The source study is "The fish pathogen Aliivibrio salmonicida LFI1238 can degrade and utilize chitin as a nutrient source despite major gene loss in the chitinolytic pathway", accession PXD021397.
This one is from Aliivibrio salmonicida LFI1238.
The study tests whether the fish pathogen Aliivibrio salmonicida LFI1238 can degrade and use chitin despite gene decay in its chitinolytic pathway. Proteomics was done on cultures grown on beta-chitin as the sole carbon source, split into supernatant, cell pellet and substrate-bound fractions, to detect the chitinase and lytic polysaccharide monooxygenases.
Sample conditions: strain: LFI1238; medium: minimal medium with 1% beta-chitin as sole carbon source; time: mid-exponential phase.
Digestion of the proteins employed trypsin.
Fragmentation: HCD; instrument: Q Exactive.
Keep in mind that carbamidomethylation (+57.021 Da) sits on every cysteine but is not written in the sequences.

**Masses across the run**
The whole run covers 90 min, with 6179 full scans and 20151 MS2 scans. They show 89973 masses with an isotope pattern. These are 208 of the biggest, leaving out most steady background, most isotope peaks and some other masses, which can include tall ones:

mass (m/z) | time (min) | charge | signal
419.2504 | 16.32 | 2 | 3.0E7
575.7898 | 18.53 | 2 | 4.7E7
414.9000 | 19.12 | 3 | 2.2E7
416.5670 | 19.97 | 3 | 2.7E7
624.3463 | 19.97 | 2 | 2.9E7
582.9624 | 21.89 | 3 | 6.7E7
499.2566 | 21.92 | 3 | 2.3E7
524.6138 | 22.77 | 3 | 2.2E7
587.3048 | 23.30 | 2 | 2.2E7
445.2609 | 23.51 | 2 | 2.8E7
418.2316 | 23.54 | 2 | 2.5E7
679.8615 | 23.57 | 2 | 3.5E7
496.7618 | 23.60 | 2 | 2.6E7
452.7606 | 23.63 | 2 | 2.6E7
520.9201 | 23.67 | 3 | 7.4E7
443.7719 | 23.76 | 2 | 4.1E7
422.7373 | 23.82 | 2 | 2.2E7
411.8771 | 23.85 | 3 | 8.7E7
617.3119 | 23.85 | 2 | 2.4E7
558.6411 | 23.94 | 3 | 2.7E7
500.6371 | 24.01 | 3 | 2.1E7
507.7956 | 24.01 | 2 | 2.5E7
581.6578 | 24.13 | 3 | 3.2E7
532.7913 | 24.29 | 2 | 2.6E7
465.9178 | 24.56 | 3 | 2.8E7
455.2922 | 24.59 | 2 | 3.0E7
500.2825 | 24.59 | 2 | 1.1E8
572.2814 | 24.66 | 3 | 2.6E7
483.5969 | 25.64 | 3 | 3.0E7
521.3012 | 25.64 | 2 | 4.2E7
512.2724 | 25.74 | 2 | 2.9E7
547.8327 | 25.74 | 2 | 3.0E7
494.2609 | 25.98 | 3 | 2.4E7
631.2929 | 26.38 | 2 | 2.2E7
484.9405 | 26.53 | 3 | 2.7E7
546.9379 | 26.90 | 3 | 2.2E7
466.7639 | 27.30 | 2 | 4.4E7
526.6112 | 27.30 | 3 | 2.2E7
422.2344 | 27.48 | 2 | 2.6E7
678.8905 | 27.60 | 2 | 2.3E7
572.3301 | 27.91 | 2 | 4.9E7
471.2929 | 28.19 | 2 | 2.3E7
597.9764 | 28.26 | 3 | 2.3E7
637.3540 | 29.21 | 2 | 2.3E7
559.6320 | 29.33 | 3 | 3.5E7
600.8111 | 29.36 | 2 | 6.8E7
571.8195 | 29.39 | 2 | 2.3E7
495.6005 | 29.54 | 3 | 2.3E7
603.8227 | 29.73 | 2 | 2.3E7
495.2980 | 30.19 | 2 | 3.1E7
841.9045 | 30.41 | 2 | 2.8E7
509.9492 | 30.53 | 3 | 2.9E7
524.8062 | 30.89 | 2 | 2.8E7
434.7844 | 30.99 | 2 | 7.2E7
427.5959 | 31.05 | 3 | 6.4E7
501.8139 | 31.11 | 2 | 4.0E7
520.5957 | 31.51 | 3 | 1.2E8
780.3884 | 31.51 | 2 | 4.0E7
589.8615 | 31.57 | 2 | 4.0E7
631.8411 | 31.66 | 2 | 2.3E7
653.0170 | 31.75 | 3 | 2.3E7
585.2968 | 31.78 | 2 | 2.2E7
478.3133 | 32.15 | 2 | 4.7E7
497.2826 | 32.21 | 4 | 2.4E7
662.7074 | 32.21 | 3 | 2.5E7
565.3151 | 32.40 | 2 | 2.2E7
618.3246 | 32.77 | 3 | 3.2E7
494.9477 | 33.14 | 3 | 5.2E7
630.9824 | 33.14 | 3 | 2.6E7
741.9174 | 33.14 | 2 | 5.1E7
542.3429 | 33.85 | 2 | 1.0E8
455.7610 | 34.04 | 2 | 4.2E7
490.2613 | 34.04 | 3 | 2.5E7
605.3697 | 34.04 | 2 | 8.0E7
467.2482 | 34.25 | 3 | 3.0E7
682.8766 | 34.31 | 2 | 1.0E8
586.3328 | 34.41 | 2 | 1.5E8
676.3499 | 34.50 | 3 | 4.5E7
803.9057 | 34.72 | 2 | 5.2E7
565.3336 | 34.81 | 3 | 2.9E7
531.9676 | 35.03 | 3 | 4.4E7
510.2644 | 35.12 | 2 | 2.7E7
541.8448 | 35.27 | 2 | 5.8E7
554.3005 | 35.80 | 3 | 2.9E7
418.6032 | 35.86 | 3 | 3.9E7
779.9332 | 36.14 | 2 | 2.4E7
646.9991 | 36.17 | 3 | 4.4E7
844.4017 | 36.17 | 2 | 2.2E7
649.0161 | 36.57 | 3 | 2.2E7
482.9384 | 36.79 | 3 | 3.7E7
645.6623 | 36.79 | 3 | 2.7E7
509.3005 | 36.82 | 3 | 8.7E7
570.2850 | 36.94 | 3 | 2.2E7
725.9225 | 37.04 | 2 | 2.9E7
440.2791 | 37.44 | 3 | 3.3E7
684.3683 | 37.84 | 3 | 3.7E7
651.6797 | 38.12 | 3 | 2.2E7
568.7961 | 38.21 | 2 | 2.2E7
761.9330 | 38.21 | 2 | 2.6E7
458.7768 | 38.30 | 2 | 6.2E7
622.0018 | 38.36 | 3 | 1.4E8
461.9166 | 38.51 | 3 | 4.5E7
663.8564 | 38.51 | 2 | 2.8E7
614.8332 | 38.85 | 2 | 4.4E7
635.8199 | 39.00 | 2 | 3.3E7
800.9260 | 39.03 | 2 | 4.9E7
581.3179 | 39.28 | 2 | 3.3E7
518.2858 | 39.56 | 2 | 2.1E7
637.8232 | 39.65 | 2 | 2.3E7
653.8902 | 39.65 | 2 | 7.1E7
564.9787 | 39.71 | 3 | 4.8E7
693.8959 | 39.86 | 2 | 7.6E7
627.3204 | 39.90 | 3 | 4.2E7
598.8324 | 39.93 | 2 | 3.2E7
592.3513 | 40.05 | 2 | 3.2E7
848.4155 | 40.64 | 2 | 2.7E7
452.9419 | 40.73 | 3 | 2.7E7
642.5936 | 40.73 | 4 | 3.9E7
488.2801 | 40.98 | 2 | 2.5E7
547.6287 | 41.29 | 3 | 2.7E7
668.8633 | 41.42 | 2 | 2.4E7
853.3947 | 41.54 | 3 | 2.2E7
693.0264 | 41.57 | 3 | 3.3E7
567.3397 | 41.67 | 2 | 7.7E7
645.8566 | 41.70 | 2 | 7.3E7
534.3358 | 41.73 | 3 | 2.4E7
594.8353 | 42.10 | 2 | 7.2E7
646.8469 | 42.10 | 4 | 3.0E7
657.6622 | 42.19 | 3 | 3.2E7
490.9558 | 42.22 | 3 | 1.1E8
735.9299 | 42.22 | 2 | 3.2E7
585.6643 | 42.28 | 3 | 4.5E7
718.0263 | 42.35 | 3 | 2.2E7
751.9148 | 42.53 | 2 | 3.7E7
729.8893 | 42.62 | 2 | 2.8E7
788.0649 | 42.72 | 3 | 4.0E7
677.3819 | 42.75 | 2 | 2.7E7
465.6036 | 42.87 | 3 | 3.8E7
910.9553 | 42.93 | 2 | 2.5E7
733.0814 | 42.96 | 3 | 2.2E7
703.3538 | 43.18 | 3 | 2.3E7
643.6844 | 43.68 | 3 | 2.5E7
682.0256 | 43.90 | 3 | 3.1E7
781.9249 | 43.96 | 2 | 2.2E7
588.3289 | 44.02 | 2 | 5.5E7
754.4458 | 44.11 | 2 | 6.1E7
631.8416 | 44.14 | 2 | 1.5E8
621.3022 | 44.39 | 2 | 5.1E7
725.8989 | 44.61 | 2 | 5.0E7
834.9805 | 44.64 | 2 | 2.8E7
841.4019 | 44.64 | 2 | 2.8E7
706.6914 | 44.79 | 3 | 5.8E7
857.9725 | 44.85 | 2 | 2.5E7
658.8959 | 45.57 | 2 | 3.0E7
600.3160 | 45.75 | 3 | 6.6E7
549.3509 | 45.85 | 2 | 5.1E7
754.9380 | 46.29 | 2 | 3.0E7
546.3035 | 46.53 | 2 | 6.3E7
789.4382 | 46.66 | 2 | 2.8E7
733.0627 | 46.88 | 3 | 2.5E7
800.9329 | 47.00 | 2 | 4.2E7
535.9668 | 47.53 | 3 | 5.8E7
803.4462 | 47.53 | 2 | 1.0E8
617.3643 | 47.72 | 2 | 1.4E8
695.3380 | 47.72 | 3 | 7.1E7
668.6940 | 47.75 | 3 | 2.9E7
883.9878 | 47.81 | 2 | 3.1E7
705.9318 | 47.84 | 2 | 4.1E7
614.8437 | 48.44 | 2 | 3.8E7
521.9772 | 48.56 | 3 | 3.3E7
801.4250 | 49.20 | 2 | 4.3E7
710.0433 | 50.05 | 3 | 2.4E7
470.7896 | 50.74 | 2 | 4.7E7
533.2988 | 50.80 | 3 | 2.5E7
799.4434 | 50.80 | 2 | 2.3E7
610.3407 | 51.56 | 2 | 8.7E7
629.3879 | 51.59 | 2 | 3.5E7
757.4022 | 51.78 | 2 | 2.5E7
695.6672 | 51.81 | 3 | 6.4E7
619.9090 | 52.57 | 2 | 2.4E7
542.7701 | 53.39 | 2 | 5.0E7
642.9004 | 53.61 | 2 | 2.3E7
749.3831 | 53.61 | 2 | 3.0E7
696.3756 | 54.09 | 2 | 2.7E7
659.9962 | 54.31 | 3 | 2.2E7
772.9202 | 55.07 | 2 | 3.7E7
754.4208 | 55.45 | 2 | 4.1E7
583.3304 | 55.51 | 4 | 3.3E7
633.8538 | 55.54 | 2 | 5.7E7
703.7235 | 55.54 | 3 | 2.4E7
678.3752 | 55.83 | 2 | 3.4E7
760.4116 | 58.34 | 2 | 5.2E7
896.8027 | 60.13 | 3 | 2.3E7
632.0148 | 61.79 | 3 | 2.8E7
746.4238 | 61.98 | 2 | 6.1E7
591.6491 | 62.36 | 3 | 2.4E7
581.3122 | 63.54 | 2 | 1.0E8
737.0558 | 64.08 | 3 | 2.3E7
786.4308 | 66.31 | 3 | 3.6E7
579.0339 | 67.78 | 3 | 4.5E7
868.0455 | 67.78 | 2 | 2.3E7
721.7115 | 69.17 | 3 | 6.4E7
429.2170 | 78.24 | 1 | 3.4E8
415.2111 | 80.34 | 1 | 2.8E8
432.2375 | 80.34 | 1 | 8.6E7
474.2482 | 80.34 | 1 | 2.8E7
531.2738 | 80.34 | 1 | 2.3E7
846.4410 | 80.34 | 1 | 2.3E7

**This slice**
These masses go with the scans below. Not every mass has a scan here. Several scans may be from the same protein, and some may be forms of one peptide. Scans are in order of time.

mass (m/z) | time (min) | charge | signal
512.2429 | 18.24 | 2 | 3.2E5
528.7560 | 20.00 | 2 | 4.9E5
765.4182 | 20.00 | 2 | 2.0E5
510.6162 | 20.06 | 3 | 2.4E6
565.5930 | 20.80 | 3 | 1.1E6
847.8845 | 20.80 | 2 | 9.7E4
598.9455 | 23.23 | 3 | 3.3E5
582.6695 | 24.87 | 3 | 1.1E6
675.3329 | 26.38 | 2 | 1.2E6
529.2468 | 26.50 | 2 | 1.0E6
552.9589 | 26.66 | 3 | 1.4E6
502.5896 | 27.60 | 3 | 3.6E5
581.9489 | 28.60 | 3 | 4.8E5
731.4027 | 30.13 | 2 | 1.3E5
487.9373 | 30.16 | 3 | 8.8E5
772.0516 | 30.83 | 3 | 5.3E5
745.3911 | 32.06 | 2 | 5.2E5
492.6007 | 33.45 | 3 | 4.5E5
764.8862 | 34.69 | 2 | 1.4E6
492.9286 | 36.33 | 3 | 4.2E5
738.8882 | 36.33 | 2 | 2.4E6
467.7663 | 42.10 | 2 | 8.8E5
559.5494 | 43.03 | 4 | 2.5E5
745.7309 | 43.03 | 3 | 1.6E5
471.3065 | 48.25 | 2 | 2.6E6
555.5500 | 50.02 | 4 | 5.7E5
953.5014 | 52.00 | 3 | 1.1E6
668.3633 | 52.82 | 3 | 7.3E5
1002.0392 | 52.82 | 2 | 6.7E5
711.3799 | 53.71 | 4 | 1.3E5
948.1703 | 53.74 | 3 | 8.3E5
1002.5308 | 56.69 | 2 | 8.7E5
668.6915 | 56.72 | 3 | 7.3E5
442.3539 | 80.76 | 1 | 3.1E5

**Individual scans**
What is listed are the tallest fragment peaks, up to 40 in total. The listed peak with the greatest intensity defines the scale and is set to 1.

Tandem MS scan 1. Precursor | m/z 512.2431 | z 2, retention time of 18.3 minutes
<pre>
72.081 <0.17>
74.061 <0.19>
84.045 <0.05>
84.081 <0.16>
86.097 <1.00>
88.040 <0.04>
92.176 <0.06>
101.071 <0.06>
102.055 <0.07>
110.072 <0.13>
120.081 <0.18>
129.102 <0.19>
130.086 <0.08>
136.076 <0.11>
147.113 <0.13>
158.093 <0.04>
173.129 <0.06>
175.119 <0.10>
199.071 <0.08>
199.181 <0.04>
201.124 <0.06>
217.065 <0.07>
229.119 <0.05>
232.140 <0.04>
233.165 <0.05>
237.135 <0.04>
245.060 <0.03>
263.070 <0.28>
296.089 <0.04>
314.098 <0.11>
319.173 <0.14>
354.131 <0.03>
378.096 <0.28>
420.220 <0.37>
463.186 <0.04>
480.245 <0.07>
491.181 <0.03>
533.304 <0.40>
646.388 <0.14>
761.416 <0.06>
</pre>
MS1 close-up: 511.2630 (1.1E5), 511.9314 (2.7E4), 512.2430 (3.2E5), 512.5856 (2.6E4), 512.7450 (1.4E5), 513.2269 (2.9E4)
Suggested sequence: M(ox)DDILTSGR - almost certain
Peak assignments:
y1: 175.12
y2: 232.14
y3: 319.17
y4: 420.22
y5: 533.30
y6: 646.39
y7: 761.42
b2: 263.07
b3: 378.10
b4: 491.18
y1-NH3: 158.09
b2-CH4SO: 199.07
b2-H2O: 245.06
b3-CH4SO: 314.10
a4: 463.19
prec-CH4SO 2+: 480.25
int DI-CO: 201.12
int DI: 229.12
immonium T: 74.06
immonium L/I: 86.10
immonium D: 88.04

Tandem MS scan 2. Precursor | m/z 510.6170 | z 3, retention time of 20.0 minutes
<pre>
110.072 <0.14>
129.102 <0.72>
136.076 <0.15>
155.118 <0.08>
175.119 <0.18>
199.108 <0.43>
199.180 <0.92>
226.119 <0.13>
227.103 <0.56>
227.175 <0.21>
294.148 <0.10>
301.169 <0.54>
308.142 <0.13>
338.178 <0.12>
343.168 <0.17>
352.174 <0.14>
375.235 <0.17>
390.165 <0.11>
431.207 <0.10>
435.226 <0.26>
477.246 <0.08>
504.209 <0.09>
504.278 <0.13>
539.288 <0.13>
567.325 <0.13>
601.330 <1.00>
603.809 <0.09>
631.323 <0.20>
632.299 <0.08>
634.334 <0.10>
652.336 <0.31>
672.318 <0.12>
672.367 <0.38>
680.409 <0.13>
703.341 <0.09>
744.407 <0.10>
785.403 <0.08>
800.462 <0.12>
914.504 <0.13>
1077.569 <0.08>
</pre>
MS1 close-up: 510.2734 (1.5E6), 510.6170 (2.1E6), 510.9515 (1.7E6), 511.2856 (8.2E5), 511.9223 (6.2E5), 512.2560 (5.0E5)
Suggested sequence: LLPEYNKAPEVTR - almost certain
Peak assignments:
y1: 175.12
y3: 375.24
y4: 504.28
y5: 601.33
y5 2+: 301.17
y6: 672.37
y7: 800.46
y8: 914.50
y9: 1077.57
y9 2+: 539.29
y10 2+: 603.81
y11 2+: 652.34
y11 3+: 435.23
b2: 227.18
a2: 199.18
int PE-CO: 199.11
int PE: 227.10
int PEY: 390.17
int YNKA: 477.25
int PEYN: 504.21
int PEYNK: 632.30
int PEYNKA: 703.34
immonium Y: 136.08
Another precursor seems to contribute: AKEEDVLLSLHM(ox)K, 3+, precursor 510.27. Ions: y2 294.15, y3 431.21, y5 631.32, b6 672.32, y6 744.41, b7 785.40

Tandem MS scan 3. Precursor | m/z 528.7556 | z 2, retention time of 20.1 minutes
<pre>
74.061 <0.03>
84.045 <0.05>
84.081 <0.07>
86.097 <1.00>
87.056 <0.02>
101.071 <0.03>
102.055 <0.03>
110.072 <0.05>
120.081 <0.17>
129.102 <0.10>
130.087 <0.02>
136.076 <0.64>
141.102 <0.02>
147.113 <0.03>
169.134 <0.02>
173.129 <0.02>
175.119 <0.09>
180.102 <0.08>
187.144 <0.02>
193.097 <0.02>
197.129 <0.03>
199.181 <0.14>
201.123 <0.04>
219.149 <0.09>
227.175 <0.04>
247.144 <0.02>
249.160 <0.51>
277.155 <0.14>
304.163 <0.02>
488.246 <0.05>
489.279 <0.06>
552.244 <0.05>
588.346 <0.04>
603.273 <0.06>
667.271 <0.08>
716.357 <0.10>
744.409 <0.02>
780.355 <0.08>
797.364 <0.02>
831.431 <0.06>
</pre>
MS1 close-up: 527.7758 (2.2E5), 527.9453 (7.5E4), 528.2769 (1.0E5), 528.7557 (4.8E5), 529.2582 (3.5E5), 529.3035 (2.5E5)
Suggested sequence: LYLDTM(ox)ER - almost certain
Peak assignments:
y1: 175.12
y2: 304.16
y4: 552.24
y5: 667.27
y6: 780.36
b2: 277.16
y4-CH4SO: 488.25
y5-CH4SO: 603.27
y6-CH4SO: 716.36
a2: 249.16
immonium T: 74.06
immonium E-H2O: 84.05
immonium L/I: 86.10
immonium E: 102.06
immonium Y: 136.08

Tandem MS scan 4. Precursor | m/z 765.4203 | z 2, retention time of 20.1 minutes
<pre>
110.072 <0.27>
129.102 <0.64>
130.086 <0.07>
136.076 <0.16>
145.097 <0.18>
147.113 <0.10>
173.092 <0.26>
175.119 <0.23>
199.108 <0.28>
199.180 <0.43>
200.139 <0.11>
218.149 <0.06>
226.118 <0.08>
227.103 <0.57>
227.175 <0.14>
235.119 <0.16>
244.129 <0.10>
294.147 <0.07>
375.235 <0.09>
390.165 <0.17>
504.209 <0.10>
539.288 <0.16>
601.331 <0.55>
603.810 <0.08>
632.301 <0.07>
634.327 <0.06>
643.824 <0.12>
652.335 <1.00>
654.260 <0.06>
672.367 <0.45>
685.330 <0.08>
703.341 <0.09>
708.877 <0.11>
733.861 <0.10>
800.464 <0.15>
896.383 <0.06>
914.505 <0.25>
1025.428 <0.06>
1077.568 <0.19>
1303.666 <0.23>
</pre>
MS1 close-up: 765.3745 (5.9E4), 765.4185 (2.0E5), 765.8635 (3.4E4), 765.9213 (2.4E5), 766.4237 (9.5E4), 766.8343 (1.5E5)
The same neutral mass as scan 2, at another charge and at about the same time. Shared peaks include that scan's y5, y6, y7, y8, y9, y9 2+, y10 2+ and y11 2+.
Suggested sequence: LLPEYNKAPEVTR - almost certain
Peak assignments:
y1: 175.12
y3: 375.24
y5: 601.33
y6: 672.37
y7: 800.46
y8: 914.51
y9: 1077.57
y9 2+: 539.29
y10 2+: 603.81
y11: 1303.67
y11 2+: 652.34
y12 2+: 708.88
b2: 227.18
y11-NH3 2+: 643.82
a2: 199.18
int PE-CO: 199.11
int KA: 200.14
int PE: 227.10
int PEY: 390.17
int PEYN: 504.21
int PEYNK: 632.30
int PEYNKA: 703.34
immonium Y: 136.08

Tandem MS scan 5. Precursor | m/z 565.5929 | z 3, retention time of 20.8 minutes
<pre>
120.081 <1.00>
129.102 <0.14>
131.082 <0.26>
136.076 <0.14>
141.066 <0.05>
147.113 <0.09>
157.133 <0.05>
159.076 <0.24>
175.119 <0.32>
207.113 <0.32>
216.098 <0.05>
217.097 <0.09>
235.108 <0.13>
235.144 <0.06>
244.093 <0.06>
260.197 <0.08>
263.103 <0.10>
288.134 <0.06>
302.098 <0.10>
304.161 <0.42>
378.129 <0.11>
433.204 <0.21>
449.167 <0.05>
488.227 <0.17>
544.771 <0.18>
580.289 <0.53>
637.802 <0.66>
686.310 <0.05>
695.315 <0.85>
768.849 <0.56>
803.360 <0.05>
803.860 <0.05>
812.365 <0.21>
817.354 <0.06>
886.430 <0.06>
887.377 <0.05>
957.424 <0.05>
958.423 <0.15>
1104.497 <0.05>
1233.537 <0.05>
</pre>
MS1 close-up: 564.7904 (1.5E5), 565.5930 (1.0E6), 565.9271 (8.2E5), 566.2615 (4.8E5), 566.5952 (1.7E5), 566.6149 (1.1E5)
Suggested sequence: ASFDDAIAAREDEER - almost certain
Peak assignments:
y1: 175.12
y2: 304.16
y3: 433.20
y8 2+: 488.23
y9 2+: 544.77
y10 2+: 580.29
y11 2+: 637.80
y12 2+: 695.32
y13 2+: 768.85
y14 2+: 812.37
b2: 159.08
y7-NH3: 887.38
y8-NH3: 958.42
y12-H2O 2+: 686.31
y14-H2O 2+: 803.36
y14-NH3 2+: 803.86
b2-H2O: 141.07
b3-H2O: 288.13
a2: 131.08
int SF-CO: 207.11
int SF-H2O: 217.10
int SF: 235.11
int FD: 263.10
int DDA: 302.10
int FDD: 378.13
int FDDA: 449.17
immonium F: 120.08

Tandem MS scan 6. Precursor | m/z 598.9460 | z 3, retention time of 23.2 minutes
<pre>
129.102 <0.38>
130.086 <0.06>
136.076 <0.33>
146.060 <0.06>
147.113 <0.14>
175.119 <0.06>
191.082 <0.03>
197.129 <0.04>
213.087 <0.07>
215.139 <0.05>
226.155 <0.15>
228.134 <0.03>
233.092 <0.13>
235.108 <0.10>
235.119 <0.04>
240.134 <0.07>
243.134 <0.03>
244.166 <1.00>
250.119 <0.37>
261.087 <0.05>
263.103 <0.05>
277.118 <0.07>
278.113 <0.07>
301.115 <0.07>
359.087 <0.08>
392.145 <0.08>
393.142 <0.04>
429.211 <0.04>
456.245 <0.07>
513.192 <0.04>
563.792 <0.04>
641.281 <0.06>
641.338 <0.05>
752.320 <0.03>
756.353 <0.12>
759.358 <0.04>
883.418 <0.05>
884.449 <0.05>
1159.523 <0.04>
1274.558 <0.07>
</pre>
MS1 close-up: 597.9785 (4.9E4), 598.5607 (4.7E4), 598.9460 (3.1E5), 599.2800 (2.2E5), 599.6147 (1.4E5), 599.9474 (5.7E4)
Suggested sequence: NYDFELEKN(deam)GQPDPK - almost certain
Peak assignments:
y1: 147.11
y2: 244.17
y4: 456.25
y7: 756.35
y8: 884.45
y10 2+: 563.79
y13 2+: 759.36
b2: 278.11
b3: 393.14
y1-H2O: 129.10
y1-NH3: 130.09
y2-H2O: 226.16
b2-NH3: 261.09
a2: 250.12
int PD: 213.09
int EL-CO: 215.14
int DF-CO: 235.11
int EL: 243.13
int DF: 263.10
int FE: 277.12
int N(deam)GQ: 301.12
int DFE: 392.15
int KN(deam)GQ: 429.21
immonium Y: 136.08

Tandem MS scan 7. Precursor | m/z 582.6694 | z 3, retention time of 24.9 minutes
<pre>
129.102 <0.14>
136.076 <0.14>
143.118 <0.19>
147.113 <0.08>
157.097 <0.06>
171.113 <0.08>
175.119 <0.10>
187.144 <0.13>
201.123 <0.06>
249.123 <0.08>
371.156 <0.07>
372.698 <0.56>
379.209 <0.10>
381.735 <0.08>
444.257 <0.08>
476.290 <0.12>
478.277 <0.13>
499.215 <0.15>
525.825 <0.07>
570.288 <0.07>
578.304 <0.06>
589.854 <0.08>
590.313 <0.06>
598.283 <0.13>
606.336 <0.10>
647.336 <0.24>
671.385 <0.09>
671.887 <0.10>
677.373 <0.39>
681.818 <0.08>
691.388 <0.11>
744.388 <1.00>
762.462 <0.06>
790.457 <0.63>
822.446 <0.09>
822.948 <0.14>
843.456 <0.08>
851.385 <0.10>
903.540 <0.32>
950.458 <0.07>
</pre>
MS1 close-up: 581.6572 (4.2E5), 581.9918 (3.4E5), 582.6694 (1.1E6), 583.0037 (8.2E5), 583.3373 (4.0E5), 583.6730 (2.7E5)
Suggested sequence: VAAHVQALIVPGSEQVK - almost certain
Peak assignments:
y1: 147.11
y5: 590.31
y6: 647.34
y7: 744.39
y7 2+: 372.70
y8: 843.46
b2: 171.11
b4: 379.21
b5: 478.28
b6: 606.34
b7: 677.37
b8: 790.46
b9: 903.54
y1-H2O: 129.10
a2: 143.12
a8: 762.46
int PGSE: 371.16
int PGSEQ: 499.22
int PGSEQV: 598.28

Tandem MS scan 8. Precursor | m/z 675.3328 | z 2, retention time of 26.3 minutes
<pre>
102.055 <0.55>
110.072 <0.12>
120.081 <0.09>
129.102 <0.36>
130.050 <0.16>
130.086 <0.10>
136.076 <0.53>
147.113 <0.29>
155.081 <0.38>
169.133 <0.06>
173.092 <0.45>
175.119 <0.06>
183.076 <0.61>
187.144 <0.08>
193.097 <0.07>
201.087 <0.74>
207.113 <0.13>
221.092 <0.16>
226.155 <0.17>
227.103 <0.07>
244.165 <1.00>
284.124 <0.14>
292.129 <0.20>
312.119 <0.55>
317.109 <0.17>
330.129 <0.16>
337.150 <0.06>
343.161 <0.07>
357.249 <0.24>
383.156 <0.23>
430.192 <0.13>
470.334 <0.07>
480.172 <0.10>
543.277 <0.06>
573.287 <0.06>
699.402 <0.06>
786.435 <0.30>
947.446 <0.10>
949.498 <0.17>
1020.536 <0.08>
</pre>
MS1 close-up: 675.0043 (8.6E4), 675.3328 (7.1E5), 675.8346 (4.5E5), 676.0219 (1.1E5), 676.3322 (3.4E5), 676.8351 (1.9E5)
Suggested sequence: EAEAYSNDILPK - almost certain
Peak assignments:
y1: 147.11
y2: 244.17
y3: 357.25
y4: 470.33
y6: 699.40
y7: 786.44
y8: 949.50
y9: 1020.54
b2: 201.09
b3: 330.13
y1-H2O: 129.10
y1-NH3: 130.09
y2-H2O: 226.16
b2-H2O: 183.08
b3-H2O: 312.12
b4-H2O: 383.16
a1: 102.06
a2: 173.09
int SND: 317.11
int NDI: 343.16
int SNDI: 430.19
int YSND: 480.17
immonium Y: 136.08

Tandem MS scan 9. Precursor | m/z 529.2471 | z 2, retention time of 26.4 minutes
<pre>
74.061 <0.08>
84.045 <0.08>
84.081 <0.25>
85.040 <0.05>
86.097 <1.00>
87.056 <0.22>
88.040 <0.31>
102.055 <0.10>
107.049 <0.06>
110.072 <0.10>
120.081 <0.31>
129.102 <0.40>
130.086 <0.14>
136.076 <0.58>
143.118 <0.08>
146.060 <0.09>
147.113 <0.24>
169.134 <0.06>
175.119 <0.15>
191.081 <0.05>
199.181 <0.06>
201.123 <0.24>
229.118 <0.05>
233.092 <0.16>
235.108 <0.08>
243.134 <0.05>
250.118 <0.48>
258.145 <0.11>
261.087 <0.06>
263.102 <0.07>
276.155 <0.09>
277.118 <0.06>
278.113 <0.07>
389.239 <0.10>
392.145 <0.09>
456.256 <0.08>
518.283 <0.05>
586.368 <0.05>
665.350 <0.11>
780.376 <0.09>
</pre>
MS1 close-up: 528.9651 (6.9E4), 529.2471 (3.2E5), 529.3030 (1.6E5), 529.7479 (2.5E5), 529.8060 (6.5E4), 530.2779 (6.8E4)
Suggested sequence: NYDFELEK - almost certain
Peak assignments:
y1: 147.11
y2: 276.16
y3: 389.24
y4: 518.28
y5: 665.35
y6: 780.38
b2: 278.11
y1-H2O: 129.10
y1-NH3: 130.09
y2-H2O: 258.15
b2-NH3: 261.09
a1: 87.06
a2: 250.12
int DF-CO: 235.11
int EL: 243.13
int DF: 263.10
int FE: 277.12
int DFE: 392.15
immonium E-H2O: 84.05
immonium K-NH3: 84.08
immonium L/I: 86.10
immonium D: 88.04
immonium E: 102.06
immonium F: 120.08
immonium Y: 136.08

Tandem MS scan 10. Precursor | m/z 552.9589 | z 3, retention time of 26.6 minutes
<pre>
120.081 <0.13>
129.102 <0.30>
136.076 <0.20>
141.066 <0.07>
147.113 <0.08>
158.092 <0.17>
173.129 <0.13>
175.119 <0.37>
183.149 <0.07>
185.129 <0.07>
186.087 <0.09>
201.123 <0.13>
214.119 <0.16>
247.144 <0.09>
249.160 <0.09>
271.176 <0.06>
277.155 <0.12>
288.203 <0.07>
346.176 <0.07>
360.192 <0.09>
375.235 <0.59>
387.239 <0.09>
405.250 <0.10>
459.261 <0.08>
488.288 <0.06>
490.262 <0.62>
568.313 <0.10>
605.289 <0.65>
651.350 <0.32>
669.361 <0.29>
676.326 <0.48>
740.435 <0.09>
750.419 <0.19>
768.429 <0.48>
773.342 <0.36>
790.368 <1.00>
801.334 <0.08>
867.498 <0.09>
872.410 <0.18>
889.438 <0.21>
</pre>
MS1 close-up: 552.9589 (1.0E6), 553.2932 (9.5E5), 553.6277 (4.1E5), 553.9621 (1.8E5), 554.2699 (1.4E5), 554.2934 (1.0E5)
Suggested sequence: KYLYTVVNADDSLR - almost certain
Peak assignments:
y1: 175.12
y2: 288.20
y3: 375.24
y4: 490.26
y5: 605.29
y6: 676.33
y7: 790.37
y8: 889.44
b3: 405.25
b4: 568.31
b5: 669.36
b6: 768.43
b7: 867.50
y1-NH3: 158.09
y2-NH3: 271.18
y7-NH3: 773.34
y8-NH3: 872.41
b3-H2O: 387.24
b5-H2O: 651.35
b6-H2O: 750.42
a6: 740.44
int TV-CO: 173.13
int NA: 186.09
int TV: 201.12
int VN: 214.12
int YL-CO: 249.16
int YL: 277.16
immonium Y: 136.08

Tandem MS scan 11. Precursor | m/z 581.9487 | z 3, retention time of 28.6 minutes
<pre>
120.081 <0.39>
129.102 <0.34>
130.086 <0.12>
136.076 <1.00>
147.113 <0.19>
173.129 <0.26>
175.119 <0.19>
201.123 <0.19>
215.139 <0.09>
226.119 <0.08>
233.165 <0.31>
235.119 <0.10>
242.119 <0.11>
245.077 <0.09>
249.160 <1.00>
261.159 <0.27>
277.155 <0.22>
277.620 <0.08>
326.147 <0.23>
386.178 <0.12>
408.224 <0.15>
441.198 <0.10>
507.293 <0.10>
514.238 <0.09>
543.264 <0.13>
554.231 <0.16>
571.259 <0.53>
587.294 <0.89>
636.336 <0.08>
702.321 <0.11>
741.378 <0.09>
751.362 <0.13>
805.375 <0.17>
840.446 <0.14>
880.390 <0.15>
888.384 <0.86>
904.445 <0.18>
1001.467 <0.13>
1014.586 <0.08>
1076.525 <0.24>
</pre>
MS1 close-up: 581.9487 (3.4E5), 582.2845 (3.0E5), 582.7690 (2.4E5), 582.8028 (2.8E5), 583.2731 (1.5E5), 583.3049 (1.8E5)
Suggested sequence: GGRDQGPPDLDEVFNK - almost certain
Peak assignments:
y1: 147.11
y2: 261.16
y3: 408.22
y4: 507.29
y5: 636.34
y6: 751.36
y9: 1076.53
y10 2+: 587.29
b4: 386.18
b5: 514.24
b6: 571.26
b9: 880.39
y1-H2O: 129.10
y1-NH3: 130.09
b6-NH3: 554.23
b6-NH3 2+: 277.62
b7-NH3 2+: 326.15
a6: 543.26
int PDLD: 441.20
immonium F: 120.08

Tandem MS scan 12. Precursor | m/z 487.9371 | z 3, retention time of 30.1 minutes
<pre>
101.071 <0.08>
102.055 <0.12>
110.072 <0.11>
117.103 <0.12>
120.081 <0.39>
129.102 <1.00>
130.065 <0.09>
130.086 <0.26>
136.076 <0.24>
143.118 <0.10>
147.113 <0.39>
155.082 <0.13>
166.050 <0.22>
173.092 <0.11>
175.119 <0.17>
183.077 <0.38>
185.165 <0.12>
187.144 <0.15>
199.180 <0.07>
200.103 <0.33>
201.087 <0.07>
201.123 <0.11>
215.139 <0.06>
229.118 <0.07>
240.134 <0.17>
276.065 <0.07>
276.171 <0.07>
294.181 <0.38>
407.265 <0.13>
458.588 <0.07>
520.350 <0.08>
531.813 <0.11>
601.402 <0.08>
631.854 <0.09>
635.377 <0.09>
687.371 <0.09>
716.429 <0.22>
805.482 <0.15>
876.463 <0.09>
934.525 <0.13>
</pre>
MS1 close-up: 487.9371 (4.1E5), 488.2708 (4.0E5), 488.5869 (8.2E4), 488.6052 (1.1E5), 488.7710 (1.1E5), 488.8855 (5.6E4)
Suggested sequence: AQAEKEGLDIIFK - almost certain
Peak assignments:
y1: 147.11
y2: 294.18
y3: 407.27
y4: 520.35
y5: 635.38
y7: 805.48
y8: 934.53
y9 2+: 531.81
y11 2+: 631.85
b2: 200.10
y1-H2O: 129.10
y1-NH3: 130.09
y2-H2O: 276.17
y12-NH3 2+: 687.37
b2-NH3: 183.08
int AE-CO: 173.09
int AE: 201.09
int LD-CO: 201.12
int LD: 229.12
immonium Q: 101.07
immonium E: 102.06
immonium F: 120.08

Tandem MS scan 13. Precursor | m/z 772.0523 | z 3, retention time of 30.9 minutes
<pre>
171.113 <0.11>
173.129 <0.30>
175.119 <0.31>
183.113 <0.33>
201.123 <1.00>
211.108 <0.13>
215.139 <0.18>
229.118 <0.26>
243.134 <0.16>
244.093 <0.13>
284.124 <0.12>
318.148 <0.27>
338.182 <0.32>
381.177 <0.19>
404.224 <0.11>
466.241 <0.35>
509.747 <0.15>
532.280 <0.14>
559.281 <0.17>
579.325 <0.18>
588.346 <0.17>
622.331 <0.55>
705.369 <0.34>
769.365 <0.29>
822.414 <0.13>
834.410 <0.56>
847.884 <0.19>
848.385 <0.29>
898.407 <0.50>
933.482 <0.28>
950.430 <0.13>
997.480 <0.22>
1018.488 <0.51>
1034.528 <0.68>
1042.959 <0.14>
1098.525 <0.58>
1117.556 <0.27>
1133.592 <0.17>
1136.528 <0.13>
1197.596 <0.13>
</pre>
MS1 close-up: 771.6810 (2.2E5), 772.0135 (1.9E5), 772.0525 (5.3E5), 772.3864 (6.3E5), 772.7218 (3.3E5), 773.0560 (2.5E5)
Suggested sequence: GLM(ox)LTKDENVVTVEM(ox)GVQYR - almost certain
Peak assignments:
y1: 175.12
y2: 338.18
y3: 466.24
y5: 622.33
y6: 769.37
y7: 898.41
y8: 997.48
y9: 1098.53
y10: 1197.60
b2: 171.11
b3: 318.15
b5: 532.28
b9: 1018.49
b9 2+: 509.75
b10: 1117.56
b10 2+: 559.28
y6-CH4SO: 705.37
y7-CH4SO: 834.41
y8-CH4SO: 933.48
y9-CH4SO: 1034.53
y10-CH4SO: 1133.59
int VT-CO: 173.13
int VT-H2O: 183.11
int VT: 201.12
int VE-H2O: 211.11
int LT: 215.14
int VE: 229.12
int EN: 244.09

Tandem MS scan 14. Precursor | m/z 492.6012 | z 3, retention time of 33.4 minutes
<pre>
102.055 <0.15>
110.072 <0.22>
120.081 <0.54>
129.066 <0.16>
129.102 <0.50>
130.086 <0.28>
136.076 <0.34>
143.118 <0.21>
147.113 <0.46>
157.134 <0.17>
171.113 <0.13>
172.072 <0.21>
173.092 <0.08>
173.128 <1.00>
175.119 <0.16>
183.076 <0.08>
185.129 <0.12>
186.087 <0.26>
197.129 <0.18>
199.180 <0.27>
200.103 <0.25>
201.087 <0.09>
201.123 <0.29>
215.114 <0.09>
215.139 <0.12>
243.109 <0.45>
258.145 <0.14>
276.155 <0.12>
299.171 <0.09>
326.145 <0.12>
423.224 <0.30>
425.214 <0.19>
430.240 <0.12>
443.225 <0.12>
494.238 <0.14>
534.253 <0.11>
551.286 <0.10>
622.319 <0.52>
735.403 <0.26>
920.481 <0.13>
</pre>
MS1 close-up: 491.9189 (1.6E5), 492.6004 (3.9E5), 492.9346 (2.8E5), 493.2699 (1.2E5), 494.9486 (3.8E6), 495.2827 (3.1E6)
Suggested sequence: TVNGAIGQIAQFEK - almost certain
Peak assignments:
y1: 147.11
y2: 276.16
y3: 423.22
y4: 551.29
y5: 622.32
y6: 735.40
y8: 920.48
b2: 201.12
b5: 443.23
y1-H2O: 129.10
y1-NH3: 130.09
y2-H2O: 258.15
y4-NH3: 534.25
b5-H2O: 425.21
a2: 173.13
int GA: 129.07
int IG-CO: 143.12
int AI-CO: 157.13
int IG: 171.11
int NG: 172.07
int AI: 185.13
int GQ: 186.09
int AQ: 200.10
int NGA: 243.11
int IGQ: 299.17
immonium E: 102.06
immonium F: 120.08

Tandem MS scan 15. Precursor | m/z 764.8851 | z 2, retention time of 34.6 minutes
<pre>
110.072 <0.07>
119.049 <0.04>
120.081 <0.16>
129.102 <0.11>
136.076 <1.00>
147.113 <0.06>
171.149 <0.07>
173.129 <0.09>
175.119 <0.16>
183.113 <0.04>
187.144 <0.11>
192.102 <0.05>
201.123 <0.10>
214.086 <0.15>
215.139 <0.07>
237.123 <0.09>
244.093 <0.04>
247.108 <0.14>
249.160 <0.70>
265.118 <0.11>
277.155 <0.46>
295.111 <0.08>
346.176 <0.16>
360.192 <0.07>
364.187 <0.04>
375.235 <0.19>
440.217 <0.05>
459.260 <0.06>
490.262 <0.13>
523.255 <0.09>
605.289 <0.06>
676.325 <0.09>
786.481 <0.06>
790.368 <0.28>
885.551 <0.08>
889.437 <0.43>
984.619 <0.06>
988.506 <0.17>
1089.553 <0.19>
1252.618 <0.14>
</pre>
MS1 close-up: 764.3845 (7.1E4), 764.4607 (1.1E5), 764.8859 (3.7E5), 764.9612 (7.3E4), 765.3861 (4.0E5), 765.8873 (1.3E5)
Compared with scan 10, this peptide measures about 128.10 Da lighter. Shared peaks include that scan's y1, y3, y4, y5, y6, y7 and y8. Shifted by that mass: scan 10's b3 to 277.16 (b2 here), b4 to 440.22 (b3 here).
Suggested sequence: YLYTVVNADDSLR - almost certain
Peak assignments:
y1: 175.12
y3: 375.24
y4: 490.26
y5: 605.29
y6: 676.33
y7: 790.37
y8: 889.44
y9: 988.51
y10: 1089.55
y11: 1252.62
b2: 277.16
b3: 440.22
b4-H2O: 523.26
a2: 249.16
int TV-CO: 173.13
int TV-H2O: 183.11
int TV: 201.12
int YT-CO: 237.12
int YT-H2O: 247.11
int YT: 265.12
int YTV-H2O: 346.18
int YTV: 364.19
immonium Y: 136.08

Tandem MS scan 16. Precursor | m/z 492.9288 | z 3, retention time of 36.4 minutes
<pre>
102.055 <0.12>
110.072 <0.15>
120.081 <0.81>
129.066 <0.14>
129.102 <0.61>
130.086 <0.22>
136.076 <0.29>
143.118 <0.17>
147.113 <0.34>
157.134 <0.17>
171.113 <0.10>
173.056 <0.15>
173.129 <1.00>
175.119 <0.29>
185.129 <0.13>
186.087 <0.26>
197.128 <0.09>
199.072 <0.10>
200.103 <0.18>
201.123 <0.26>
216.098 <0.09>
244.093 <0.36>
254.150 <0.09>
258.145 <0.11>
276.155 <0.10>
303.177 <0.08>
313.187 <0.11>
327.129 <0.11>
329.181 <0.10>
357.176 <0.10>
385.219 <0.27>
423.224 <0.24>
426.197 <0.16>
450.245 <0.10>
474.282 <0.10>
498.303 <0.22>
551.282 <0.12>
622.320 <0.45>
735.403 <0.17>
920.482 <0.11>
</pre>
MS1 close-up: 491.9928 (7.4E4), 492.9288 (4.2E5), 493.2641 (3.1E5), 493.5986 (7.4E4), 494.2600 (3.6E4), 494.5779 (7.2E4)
Compared with scan 14, this peptide measures about 0.98 Da heavier. Shared peaks include that scan's b2, y1, y2, y3, y4, y5, y6 and y8.
Suggested sequence: TVN(deam)GAIGQIAQFEK - highly likely
Peak assignments:
y1: 147.11
y2: 276.16
y3: 423.22
y4: 551.28
y5: 622.32
y6: 735.40
y8: 920.48
b2: 201.12
y1-H2O: 129.10
y1-NH3: 130.09
y2-H2O: 258.15
b5-H2O: 426.20
a2: 173.13
int GA: 129.07
int IG-CO: 143.12
int AI-CO: 157.13
int IG: 171.11
int N(deam)G: 173.06
int AI: 185.13
int GQ: 186.09
int AQ: 200.10
int N(deam)GA: 244.09
int QIA: 313.19
int N(deam)GAI: 357.18
immonium E: 102.06
immonium F: 120.08

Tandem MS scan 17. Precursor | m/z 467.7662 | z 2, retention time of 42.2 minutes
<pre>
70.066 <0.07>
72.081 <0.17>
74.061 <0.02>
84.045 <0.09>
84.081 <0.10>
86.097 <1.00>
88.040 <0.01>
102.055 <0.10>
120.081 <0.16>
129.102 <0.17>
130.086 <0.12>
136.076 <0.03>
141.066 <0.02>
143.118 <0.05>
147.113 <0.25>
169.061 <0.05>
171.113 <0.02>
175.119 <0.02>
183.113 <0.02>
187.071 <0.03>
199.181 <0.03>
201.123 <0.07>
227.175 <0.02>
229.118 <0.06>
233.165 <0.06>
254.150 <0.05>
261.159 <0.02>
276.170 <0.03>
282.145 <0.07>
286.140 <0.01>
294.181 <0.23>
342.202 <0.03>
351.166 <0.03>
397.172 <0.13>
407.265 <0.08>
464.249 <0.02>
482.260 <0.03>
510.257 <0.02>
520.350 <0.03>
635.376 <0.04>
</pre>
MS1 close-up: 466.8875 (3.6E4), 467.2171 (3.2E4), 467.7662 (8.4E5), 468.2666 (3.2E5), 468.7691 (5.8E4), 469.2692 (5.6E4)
Against scan 12, this peptide measures about 527.27 Da lighter. Shared peaks include scan 12's y1, y2, y3, y4 and y5.
Suggested sequence: EGLDIIFK - almost certain
Peak assignments:
y1: 147.11
y2: 294.18
y3: 407.27
y4: 520.35
y5: 635.38
b2: 187.07
y1-H2O: 129.10
y1-NH3: 130.09
y2-H2O: 276.17
b2-H2O: 169.06
b3-H2O: 282.15
b4-H2O: 397.17
b5-H2O: 510.26
a1: 102.06
int GL-CO: 143.12
int GL: 171.11
int II-CO: 199.18
int LD-CO: 201.12
int II: 227.18
int LD: 229.12
int IF-CO: 233.17
int IF: 261.16
int GLD: 286.14
int LDI: 342.20
immonium E-H2O: 84.05
immonium K-NH3: 84.08
immonium L/I: 86.10
immonium D: 88.04
immonium F: 120.08

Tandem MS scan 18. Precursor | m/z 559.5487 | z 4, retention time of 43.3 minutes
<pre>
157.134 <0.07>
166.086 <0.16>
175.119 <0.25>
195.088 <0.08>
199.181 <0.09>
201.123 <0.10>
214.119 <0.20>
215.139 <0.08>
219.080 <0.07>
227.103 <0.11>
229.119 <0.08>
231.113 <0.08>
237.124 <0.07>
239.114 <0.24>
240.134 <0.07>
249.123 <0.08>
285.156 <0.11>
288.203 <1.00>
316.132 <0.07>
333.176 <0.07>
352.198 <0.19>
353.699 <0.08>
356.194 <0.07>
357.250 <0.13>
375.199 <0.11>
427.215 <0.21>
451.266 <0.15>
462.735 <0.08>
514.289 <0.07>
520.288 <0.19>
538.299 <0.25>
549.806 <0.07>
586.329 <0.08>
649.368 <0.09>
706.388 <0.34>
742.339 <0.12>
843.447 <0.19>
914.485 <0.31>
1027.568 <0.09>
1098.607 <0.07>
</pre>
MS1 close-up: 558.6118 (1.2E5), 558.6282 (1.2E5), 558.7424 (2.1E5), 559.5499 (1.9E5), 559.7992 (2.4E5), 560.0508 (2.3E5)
Suggested sequence: THLVSPAM(ox)AAAAAIAGHFVDIR - almost certain
Peak assignments:
y1: 175.12
y2: 288.20
y5: 649.37
y7: 843.45
y8: 914.49
y9: 1027.57
y9 2+: 514.29
y10: 1098.61
y10 2+: 549.81
b2: 239.11
b3: 352.20
b4: 451.27
b5: 538.30
b7: 706.39
b7 2+: 353.70
b8 2+: 427.22
b9 2+: 462.74
b5-H2O: 520.29
int GH: 195.09
int DI-CO: 201.12
int AAA: 214.12
int AM(ox): 219.08
int DI: 229.12
int AAAA: 285.16
int PAM(ox): 316.13

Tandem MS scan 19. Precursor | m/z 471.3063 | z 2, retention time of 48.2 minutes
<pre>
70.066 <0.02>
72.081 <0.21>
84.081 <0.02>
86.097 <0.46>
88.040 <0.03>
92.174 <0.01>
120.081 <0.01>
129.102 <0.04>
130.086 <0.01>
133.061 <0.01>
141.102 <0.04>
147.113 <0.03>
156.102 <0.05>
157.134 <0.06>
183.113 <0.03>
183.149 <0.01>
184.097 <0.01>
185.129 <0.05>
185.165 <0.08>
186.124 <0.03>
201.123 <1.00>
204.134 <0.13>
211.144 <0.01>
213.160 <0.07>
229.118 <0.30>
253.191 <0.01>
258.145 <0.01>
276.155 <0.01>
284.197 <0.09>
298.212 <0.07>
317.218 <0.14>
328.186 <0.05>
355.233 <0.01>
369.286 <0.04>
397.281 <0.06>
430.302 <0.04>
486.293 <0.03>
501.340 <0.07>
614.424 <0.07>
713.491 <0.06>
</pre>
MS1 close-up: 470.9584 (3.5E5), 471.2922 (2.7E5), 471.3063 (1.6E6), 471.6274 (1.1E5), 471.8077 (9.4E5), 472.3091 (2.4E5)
Suggested sequence: DIVLAIIGK - almost certain
Peak assignments:
y1: 147.11
y2: 204.13
y3: 317.22
y4: 430.30
y5: 501.34
y6: 614.42
y7: 713.49
b2: 229.12
b3: 328.19
y1-H2O: 129.10
y1-NH3: 130.09
y2-H2O: 186.12
a1: 88.04
a2: 201.12
int LA-CO: 157.13
int LA: 185.13
int IV-CO: 185.17
int IV: 213.16
int VLA: 284.20
int LAI: 298.21
int AIIG: 355.23
int IVLA: 397.28
immonium V: 72.08
immonium K-NH3: 84.08
immonium L/I: 86.10

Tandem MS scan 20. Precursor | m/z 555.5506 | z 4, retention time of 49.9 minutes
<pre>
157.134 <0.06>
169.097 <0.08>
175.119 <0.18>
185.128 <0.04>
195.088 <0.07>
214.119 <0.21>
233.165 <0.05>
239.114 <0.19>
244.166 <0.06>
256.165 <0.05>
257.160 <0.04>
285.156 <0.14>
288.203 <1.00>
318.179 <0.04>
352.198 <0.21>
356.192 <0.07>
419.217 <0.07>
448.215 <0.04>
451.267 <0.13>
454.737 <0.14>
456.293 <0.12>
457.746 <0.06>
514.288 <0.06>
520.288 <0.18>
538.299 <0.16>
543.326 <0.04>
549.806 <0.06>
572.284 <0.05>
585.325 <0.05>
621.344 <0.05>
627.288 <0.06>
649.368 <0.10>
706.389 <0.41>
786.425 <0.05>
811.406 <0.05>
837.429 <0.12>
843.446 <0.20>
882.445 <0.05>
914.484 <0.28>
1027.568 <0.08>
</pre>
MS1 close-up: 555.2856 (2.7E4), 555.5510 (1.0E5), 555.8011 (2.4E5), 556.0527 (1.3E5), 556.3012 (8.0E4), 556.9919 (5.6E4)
Relative to scan 18, the neutral mass is about 15.99 Da lighter. Recurring here: that scan's y1, y2, y5, y7, y8, y9, y9 2+ and y10 2+. Shifted by that mass, divided by the ion's charge: that scan's b8 2+ to 419.22, b9 2+ to 454.74.
Suggested sequence: THLVSPAMAAAAAIAGHFVDIR - almost certain
Peak assignments:
y1: 175.12
y2: 288.20
y5: 649.37
y6: 786.43
y7: 843.45
y8: 914.48
y8 2+: 457.75
y9: 1027.57
y9 2+: 514.29
y10 2+: 549.81
y11 2+: 585.33
b2: 239.11
b3: 352.20
b4: 451.27
b5: 538.30
b6 2+: 318.18
b7: 706.39
b8: 837.43
b8 2+: 419.22
b9 2+: 454.74
b5-H2O: 520.29
int AI-CO: 157.13
int PA: 169.10
int AI: 185.13
int GH: 195.09
int AAA: 214.12
int AAI: 256.17
int AAAA: 285.16

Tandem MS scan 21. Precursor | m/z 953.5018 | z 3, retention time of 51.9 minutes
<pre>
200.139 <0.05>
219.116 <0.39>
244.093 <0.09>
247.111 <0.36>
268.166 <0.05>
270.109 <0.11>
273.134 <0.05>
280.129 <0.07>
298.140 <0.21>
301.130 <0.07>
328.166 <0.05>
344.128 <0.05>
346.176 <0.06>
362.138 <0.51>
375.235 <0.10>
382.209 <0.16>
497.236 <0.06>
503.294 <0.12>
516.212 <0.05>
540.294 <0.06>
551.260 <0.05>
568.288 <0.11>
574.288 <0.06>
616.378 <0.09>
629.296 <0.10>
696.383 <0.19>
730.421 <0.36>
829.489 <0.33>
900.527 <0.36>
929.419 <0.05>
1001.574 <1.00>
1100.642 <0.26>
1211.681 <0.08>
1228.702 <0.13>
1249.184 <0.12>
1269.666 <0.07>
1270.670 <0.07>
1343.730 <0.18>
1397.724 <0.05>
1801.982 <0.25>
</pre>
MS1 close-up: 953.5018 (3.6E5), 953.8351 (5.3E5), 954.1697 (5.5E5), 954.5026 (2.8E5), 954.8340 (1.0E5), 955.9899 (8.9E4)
Suggested sequence: M(ox)VDPGLNWKPTFIDQVTAVNIQSIR - almost certain
Peak assignments:
y3: 375.24
y4: 503.29
y5: 616.38
y6: 730.42
y7: 829.49
y8: 900.53
y9: 1001.57
y10: 1100.64
y11: 1228.70
y12: 1343.73
y16: 1801.98
y22 2+: 1249.18
b2: 247.11
b3: 362.14
b5: 516.21
b6: 629.30
b8: 929.42
y11-NH3: 1211.68
b3-CH4SO: 298.14
b3-H2O: 344.13
a2: 219.12
int DQ: 244.09
int PGL: 268.17
int DPG: 270.11
int NW-CO: 273.13
int NW: 301.13
int PTF-H2O: 328.17
int PTF: 346.18
int PGLN: 382.21
int PGLNW: 568.29
int PTFID: 574.29
int PGLNWK: 696.38

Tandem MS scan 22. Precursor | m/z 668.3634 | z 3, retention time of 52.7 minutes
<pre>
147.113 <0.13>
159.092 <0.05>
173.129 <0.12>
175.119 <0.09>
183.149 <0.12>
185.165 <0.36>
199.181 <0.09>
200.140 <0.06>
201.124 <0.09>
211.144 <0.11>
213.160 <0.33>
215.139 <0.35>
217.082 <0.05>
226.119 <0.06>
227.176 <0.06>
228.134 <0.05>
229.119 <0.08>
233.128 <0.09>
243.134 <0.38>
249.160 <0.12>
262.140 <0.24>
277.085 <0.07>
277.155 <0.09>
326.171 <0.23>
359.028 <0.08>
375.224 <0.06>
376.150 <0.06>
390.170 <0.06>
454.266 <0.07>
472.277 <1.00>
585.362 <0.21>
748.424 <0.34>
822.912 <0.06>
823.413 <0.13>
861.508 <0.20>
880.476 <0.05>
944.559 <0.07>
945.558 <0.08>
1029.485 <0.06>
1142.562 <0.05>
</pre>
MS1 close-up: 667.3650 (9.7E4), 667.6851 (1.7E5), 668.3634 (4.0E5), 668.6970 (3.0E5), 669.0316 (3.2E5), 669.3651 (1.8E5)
Suggested sequence: VLIDSESNGNLLYLPLDK - almost certain
Peak assignments:
y1: 147.11
y2: 262.14
y3: 375.22
y4: 472.28
y5: 585.36
y6: 748.42
y7: 861.51
b2: 213.16
b10: 1029.49
b11: 1142.56
y4-H2O: 454.27
a2: 185.17
int LP-CO: 183.15
int LI-CO: 199.18
int NL-CO: 200.14
int ID-CO: 201.12
int LP: 211.14
int SE: 217.08
int LI: 227.18
int NL: 228.13
int ID: 229.12
int LY-CO: 249.16
int LY: 277.16
int PLD: 326.17

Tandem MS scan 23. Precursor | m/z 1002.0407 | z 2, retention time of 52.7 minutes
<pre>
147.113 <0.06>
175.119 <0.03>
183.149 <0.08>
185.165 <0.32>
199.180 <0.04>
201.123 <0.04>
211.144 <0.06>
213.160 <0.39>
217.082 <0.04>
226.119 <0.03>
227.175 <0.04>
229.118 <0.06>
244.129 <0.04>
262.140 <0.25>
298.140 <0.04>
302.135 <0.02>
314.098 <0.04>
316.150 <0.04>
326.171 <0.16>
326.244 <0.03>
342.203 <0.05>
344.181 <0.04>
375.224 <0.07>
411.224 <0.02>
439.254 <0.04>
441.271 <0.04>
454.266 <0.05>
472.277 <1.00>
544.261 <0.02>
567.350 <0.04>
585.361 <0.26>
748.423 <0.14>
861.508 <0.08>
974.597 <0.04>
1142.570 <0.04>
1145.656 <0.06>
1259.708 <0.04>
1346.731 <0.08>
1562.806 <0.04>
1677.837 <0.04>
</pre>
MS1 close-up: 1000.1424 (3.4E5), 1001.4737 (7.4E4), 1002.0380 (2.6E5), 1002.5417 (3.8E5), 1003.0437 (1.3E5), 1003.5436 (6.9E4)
The same neutral mass as scan 22, at another charge and at about the same time. Shared peaks include that scan's b11, y1, y2, y3, y4, y5, y6 and y7.
Suggested sequence: VLIDSESNGNLLYLPLDK - almost certain
Peak assignments:
y1: 147.11
y2: 262.14
y3: 375.22
y4: 472.28
y5: 585.36
y6: 748.42
y7: 861.51
y8: 974.60
y10: 1145.66
y11: 1259.71
y12: 1346.73
y14: 1562.81
y15: 1677.84
b2: 213.16
b3: 326.24
b4: 441.27
b11: 1142.57
y2-H2O: 244.13
y4-H2O: 454.27
y5-H2O: 567.35
a2: 185.17
int LP-CO: 183.15
int LI-CO: 199.18
int ID-CO: 201.12
int LP: 211.14
int SE: 217.08
int LI: 227.18
int ID: 229.12
int IDS-H2O: 298.14
int IDS: 316.15
int PLD: 326.17
int LID: 342.20
int LPLD: 439.25

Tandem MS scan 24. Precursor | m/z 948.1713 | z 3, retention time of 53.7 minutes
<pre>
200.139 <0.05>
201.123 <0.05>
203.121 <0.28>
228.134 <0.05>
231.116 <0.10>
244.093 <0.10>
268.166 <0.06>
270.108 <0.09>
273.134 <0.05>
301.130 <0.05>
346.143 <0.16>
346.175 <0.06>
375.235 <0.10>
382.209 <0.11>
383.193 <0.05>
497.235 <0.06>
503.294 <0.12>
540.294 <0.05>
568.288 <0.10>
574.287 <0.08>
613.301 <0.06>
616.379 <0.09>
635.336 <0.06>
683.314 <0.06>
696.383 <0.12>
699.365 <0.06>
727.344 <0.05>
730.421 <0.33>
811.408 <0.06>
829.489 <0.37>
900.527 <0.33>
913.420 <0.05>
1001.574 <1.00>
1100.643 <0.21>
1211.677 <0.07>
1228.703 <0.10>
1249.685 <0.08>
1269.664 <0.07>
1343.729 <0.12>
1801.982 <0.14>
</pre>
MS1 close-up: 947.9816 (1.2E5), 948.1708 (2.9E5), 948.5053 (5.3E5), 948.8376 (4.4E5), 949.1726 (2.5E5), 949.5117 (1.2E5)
Compared with scan 21, this peptide measures about 15.99 Da lighter. The peaks in common include scan 21's y6, y7, y8, y9, y10, y11, y12 and y16. Shifted by that mass: scan 21's b2 to 231.12, b3 to 346.14, b6 to 613.30, b8 to 913.42.
Suggested sequence: MVDPGLNWKPTFIDQVTAVNIQSIR - almost certain
Peak assignments:
y3: 375.24
y4: 503.29
y5: 616.38
y6: 730.42
y7: 829.49
y8: 900.53
y9: 1001.57
y10: 1100.64
y11: 1228.70
y12: 1343.73
y16: 1801.98
b2: 231.12
b3: 346.14
b6: 613.30
b7: 727.34
b8: 913.42
y11-NH3: 1211.68
a2: 203.12
int LN-CO: 200.14
int VT: 201.12
int LN: 228.13
int DQ: 244.09
int PGL: 268.17
int DPG: 270.11
int NW-CO: 273.13
int NW: 301.13
int PTF: 346.18
int PGLN: 382.21
int DPGL: 383.19
int PGLNW: 568.29
int PTFID: 574.29
int PGLNWK: 696.38

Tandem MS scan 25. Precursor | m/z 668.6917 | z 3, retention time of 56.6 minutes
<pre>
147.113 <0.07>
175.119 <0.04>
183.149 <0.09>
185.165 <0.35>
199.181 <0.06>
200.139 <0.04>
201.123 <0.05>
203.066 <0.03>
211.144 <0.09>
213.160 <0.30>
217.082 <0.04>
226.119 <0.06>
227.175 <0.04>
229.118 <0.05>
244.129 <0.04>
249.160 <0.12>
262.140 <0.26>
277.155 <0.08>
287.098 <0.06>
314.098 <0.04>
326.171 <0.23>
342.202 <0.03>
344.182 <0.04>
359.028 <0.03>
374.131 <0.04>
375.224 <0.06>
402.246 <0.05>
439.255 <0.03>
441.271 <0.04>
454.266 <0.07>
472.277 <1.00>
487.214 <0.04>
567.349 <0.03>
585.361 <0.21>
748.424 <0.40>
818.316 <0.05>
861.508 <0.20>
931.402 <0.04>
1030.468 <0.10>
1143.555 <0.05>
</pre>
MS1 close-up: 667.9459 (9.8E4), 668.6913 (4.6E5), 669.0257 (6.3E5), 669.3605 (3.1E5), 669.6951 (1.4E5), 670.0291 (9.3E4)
Relative to scan 22, this peptide measures about 0.98 Da heavier. The peaks in common include that scan's b2, y1, y2, y3, y4, y5, y6 and y7. Moved by the same mass: that scan's b10 to 1030.47, b11 to 1143.56.
Suggested sequence: VLIDSESN(deam)GNLLYLPLDK - more likely than not; or VLIDSESNGN(deam)LLYLPLDK - less likely
Localization is not certain.
Peak assignments (best match):
y1: 147.11
y2: 262.14
y3: 375.22
y4: 472.28
y5: 585.36
y6: 748.42
y7: 861.51
b2: 213.16
b4: 441.27
b10: 1030.47
b11: 1143.56
y2-H2O: 244.13
y4-H2O: 454.27
y5-H2O: 567.35
a2: 185.17
int LP-CO: 183.15
int LI-CO: 199.18
int ID-CO: 201.12
int DS: 203.07
int LP: 211.14
int SE: 217.08
int LI: 227.18
int ID: 229.12
int LY-CO: 249.16
int LY: 277.16
int N(deam)GN: 287.10
int PLD: 326.17
int LID: 342.20
int SN(deam)GN: 374.13
int LPLD: 439.26

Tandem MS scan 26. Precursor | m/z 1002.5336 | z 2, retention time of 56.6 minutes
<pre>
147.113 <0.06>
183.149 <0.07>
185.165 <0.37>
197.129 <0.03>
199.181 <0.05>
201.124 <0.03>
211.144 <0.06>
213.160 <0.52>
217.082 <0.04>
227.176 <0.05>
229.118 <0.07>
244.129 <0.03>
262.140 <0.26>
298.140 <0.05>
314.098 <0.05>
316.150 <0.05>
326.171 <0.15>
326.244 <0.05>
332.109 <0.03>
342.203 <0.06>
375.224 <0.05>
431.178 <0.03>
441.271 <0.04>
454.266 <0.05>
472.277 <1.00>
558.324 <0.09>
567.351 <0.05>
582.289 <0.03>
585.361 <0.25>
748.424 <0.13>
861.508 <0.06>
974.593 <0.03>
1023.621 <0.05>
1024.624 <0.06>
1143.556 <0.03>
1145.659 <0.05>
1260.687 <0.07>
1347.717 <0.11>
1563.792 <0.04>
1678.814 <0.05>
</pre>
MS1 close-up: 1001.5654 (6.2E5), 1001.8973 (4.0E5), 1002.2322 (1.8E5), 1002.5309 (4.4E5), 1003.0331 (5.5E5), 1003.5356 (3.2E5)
Relative to scan 22, the neutral mass is about 0.98 Da heavier. The peaks in common include scan 22's b2, y1, y2, y3, y4, y5, y6 and y7. Moved by the same mass: that scan's b11 to 1143.56.
Suggested sequence: VLIDSESN(deam)GNLLYLPLDK - almost certain
Peak assignments:
y1: 147.11
y2: 262.14
y3: 375.22
y4: 472.28
y5: 585.36
y6: 748.42
y7: 861.51
y8: 974.59
y10: 1145.66
y11: 1260.69
y12: 1347.72
y14: 1563.79
y15: 1678.81
b2: 213.16
b3: 326.24
b4: 441.27
b11: 1143.56
y2-H2O: 244.13
y4-H2O: 454.27
y5-H2O: 567.35
a2: 185.17
int LP-CO: 183.15
int LI-CO: 199.18
int ID-CO: 201.12
int LP: 211.14
int SE: 217.08
int LI: 227.18
int ID: 229.12
int IDS-H2O: 298.14
int DSE-H2O: 314.10
int IDS: 316.15
int PLD: 326.17
int DSE: 332.11
int LID: 342.20

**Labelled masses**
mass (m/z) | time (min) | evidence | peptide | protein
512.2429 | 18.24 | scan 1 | M(ox)DDILTSGR | hflK
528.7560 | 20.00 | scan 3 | LYLDTM(ox)ER | hflK
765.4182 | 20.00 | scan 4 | LLPEYNKAPEVTR | hflK
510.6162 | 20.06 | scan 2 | LLPEYNKAPEVTR | hflK
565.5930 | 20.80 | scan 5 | ASFDDAIAAREDEER | hflK
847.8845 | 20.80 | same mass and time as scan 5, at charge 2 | ASFDDAIAAREDEER | hflK
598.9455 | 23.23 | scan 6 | NYDFELEKN(deam)GQPDPK | hflK
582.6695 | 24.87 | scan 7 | VAAHVQALIVPGSEQVK | leuC
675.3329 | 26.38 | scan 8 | EAEAYSNDILPK | hflK
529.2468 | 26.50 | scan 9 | NYDFELEK | hflK
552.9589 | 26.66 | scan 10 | KYLYTVVNADDSLR | hflK
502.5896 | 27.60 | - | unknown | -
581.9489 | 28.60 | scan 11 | GGRDQGPPDLDEVFNK | hflK
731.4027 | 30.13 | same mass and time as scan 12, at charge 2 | AQAEKEGLDIIFK | leuC
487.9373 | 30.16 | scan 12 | AQAEKEGLDIIFK | leuC
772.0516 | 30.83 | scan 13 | GLM(ox)LTKDENVVTVEM(ox)GVQYR | hflK
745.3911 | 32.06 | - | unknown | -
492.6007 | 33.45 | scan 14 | TVNGAIGQIAQFEK | hflK
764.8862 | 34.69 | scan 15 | YLYTVVNADDSLR | hflK
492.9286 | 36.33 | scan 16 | TVN(deam)GAIGQIAQFEK | hflK
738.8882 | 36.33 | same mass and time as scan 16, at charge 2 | TVN(deam)GAIGQIAQFEK | hflK
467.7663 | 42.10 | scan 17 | EGLDIIFK | leuC
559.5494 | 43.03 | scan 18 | THLVSPAM(ox)AAAAAIAGHFVDIR | leuC
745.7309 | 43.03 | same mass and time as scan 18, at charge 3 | THLVSPAM(ox)AAAAAIAGHFVDIR | leuC
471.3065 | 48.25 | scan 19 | DIVLAIIGK | leuC
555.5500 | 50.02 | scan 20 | THLVSPAMAAAAAIAGHFVDIR | leuC
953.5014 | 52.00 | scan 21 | M(ox)VDPGLNWKPTFIDQVTAVNIQSIR | hflK
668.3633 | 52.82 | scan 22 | VLIDSESNGNLLYLPLDK | hflK
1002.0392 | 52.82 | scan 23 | VLIDSESNGNLLYLPLDK | hflK
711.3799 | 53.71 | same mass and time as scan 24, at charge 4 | MVDPGLNWKPTFIDQVTAVNIQSIR | hflK
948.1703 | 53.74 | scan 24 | MVDPGLNWKPTFIDQVTAVNIQSIR | hflK
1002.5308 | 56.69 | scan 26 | VLIDSESN(deam)GNLLYLPLDK | hflK
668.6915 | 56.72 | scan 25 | VLIDSESN(deam)GNLLYLPLDK (site uncertain) | hflK
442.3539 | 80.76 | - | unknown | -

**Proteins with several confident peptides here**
- Scans 1, 2, 3, 4, 5, 6, 8, 9, 10, 11, 13, 14, 15, 16, 21, 22, 23, 24, 25 and 26: 14 peptides of Protein HflK (hflK, B6EMQ5). These scans cover residues 30-45, 116-140, 146-165, 171-184, 200-208, 248-262, 266-277, 296-322, 325-332, 340-357 and 379-393 of its 407 residues.
- Scans 7, 12, 17, 18, 19 and 20: 5 peptides of 3-isopropylmalate dehydratase large subunit (leuC, B6ELJ8). These scans cover residues 184-192, 369-398 and 444-465 of its 471 residues.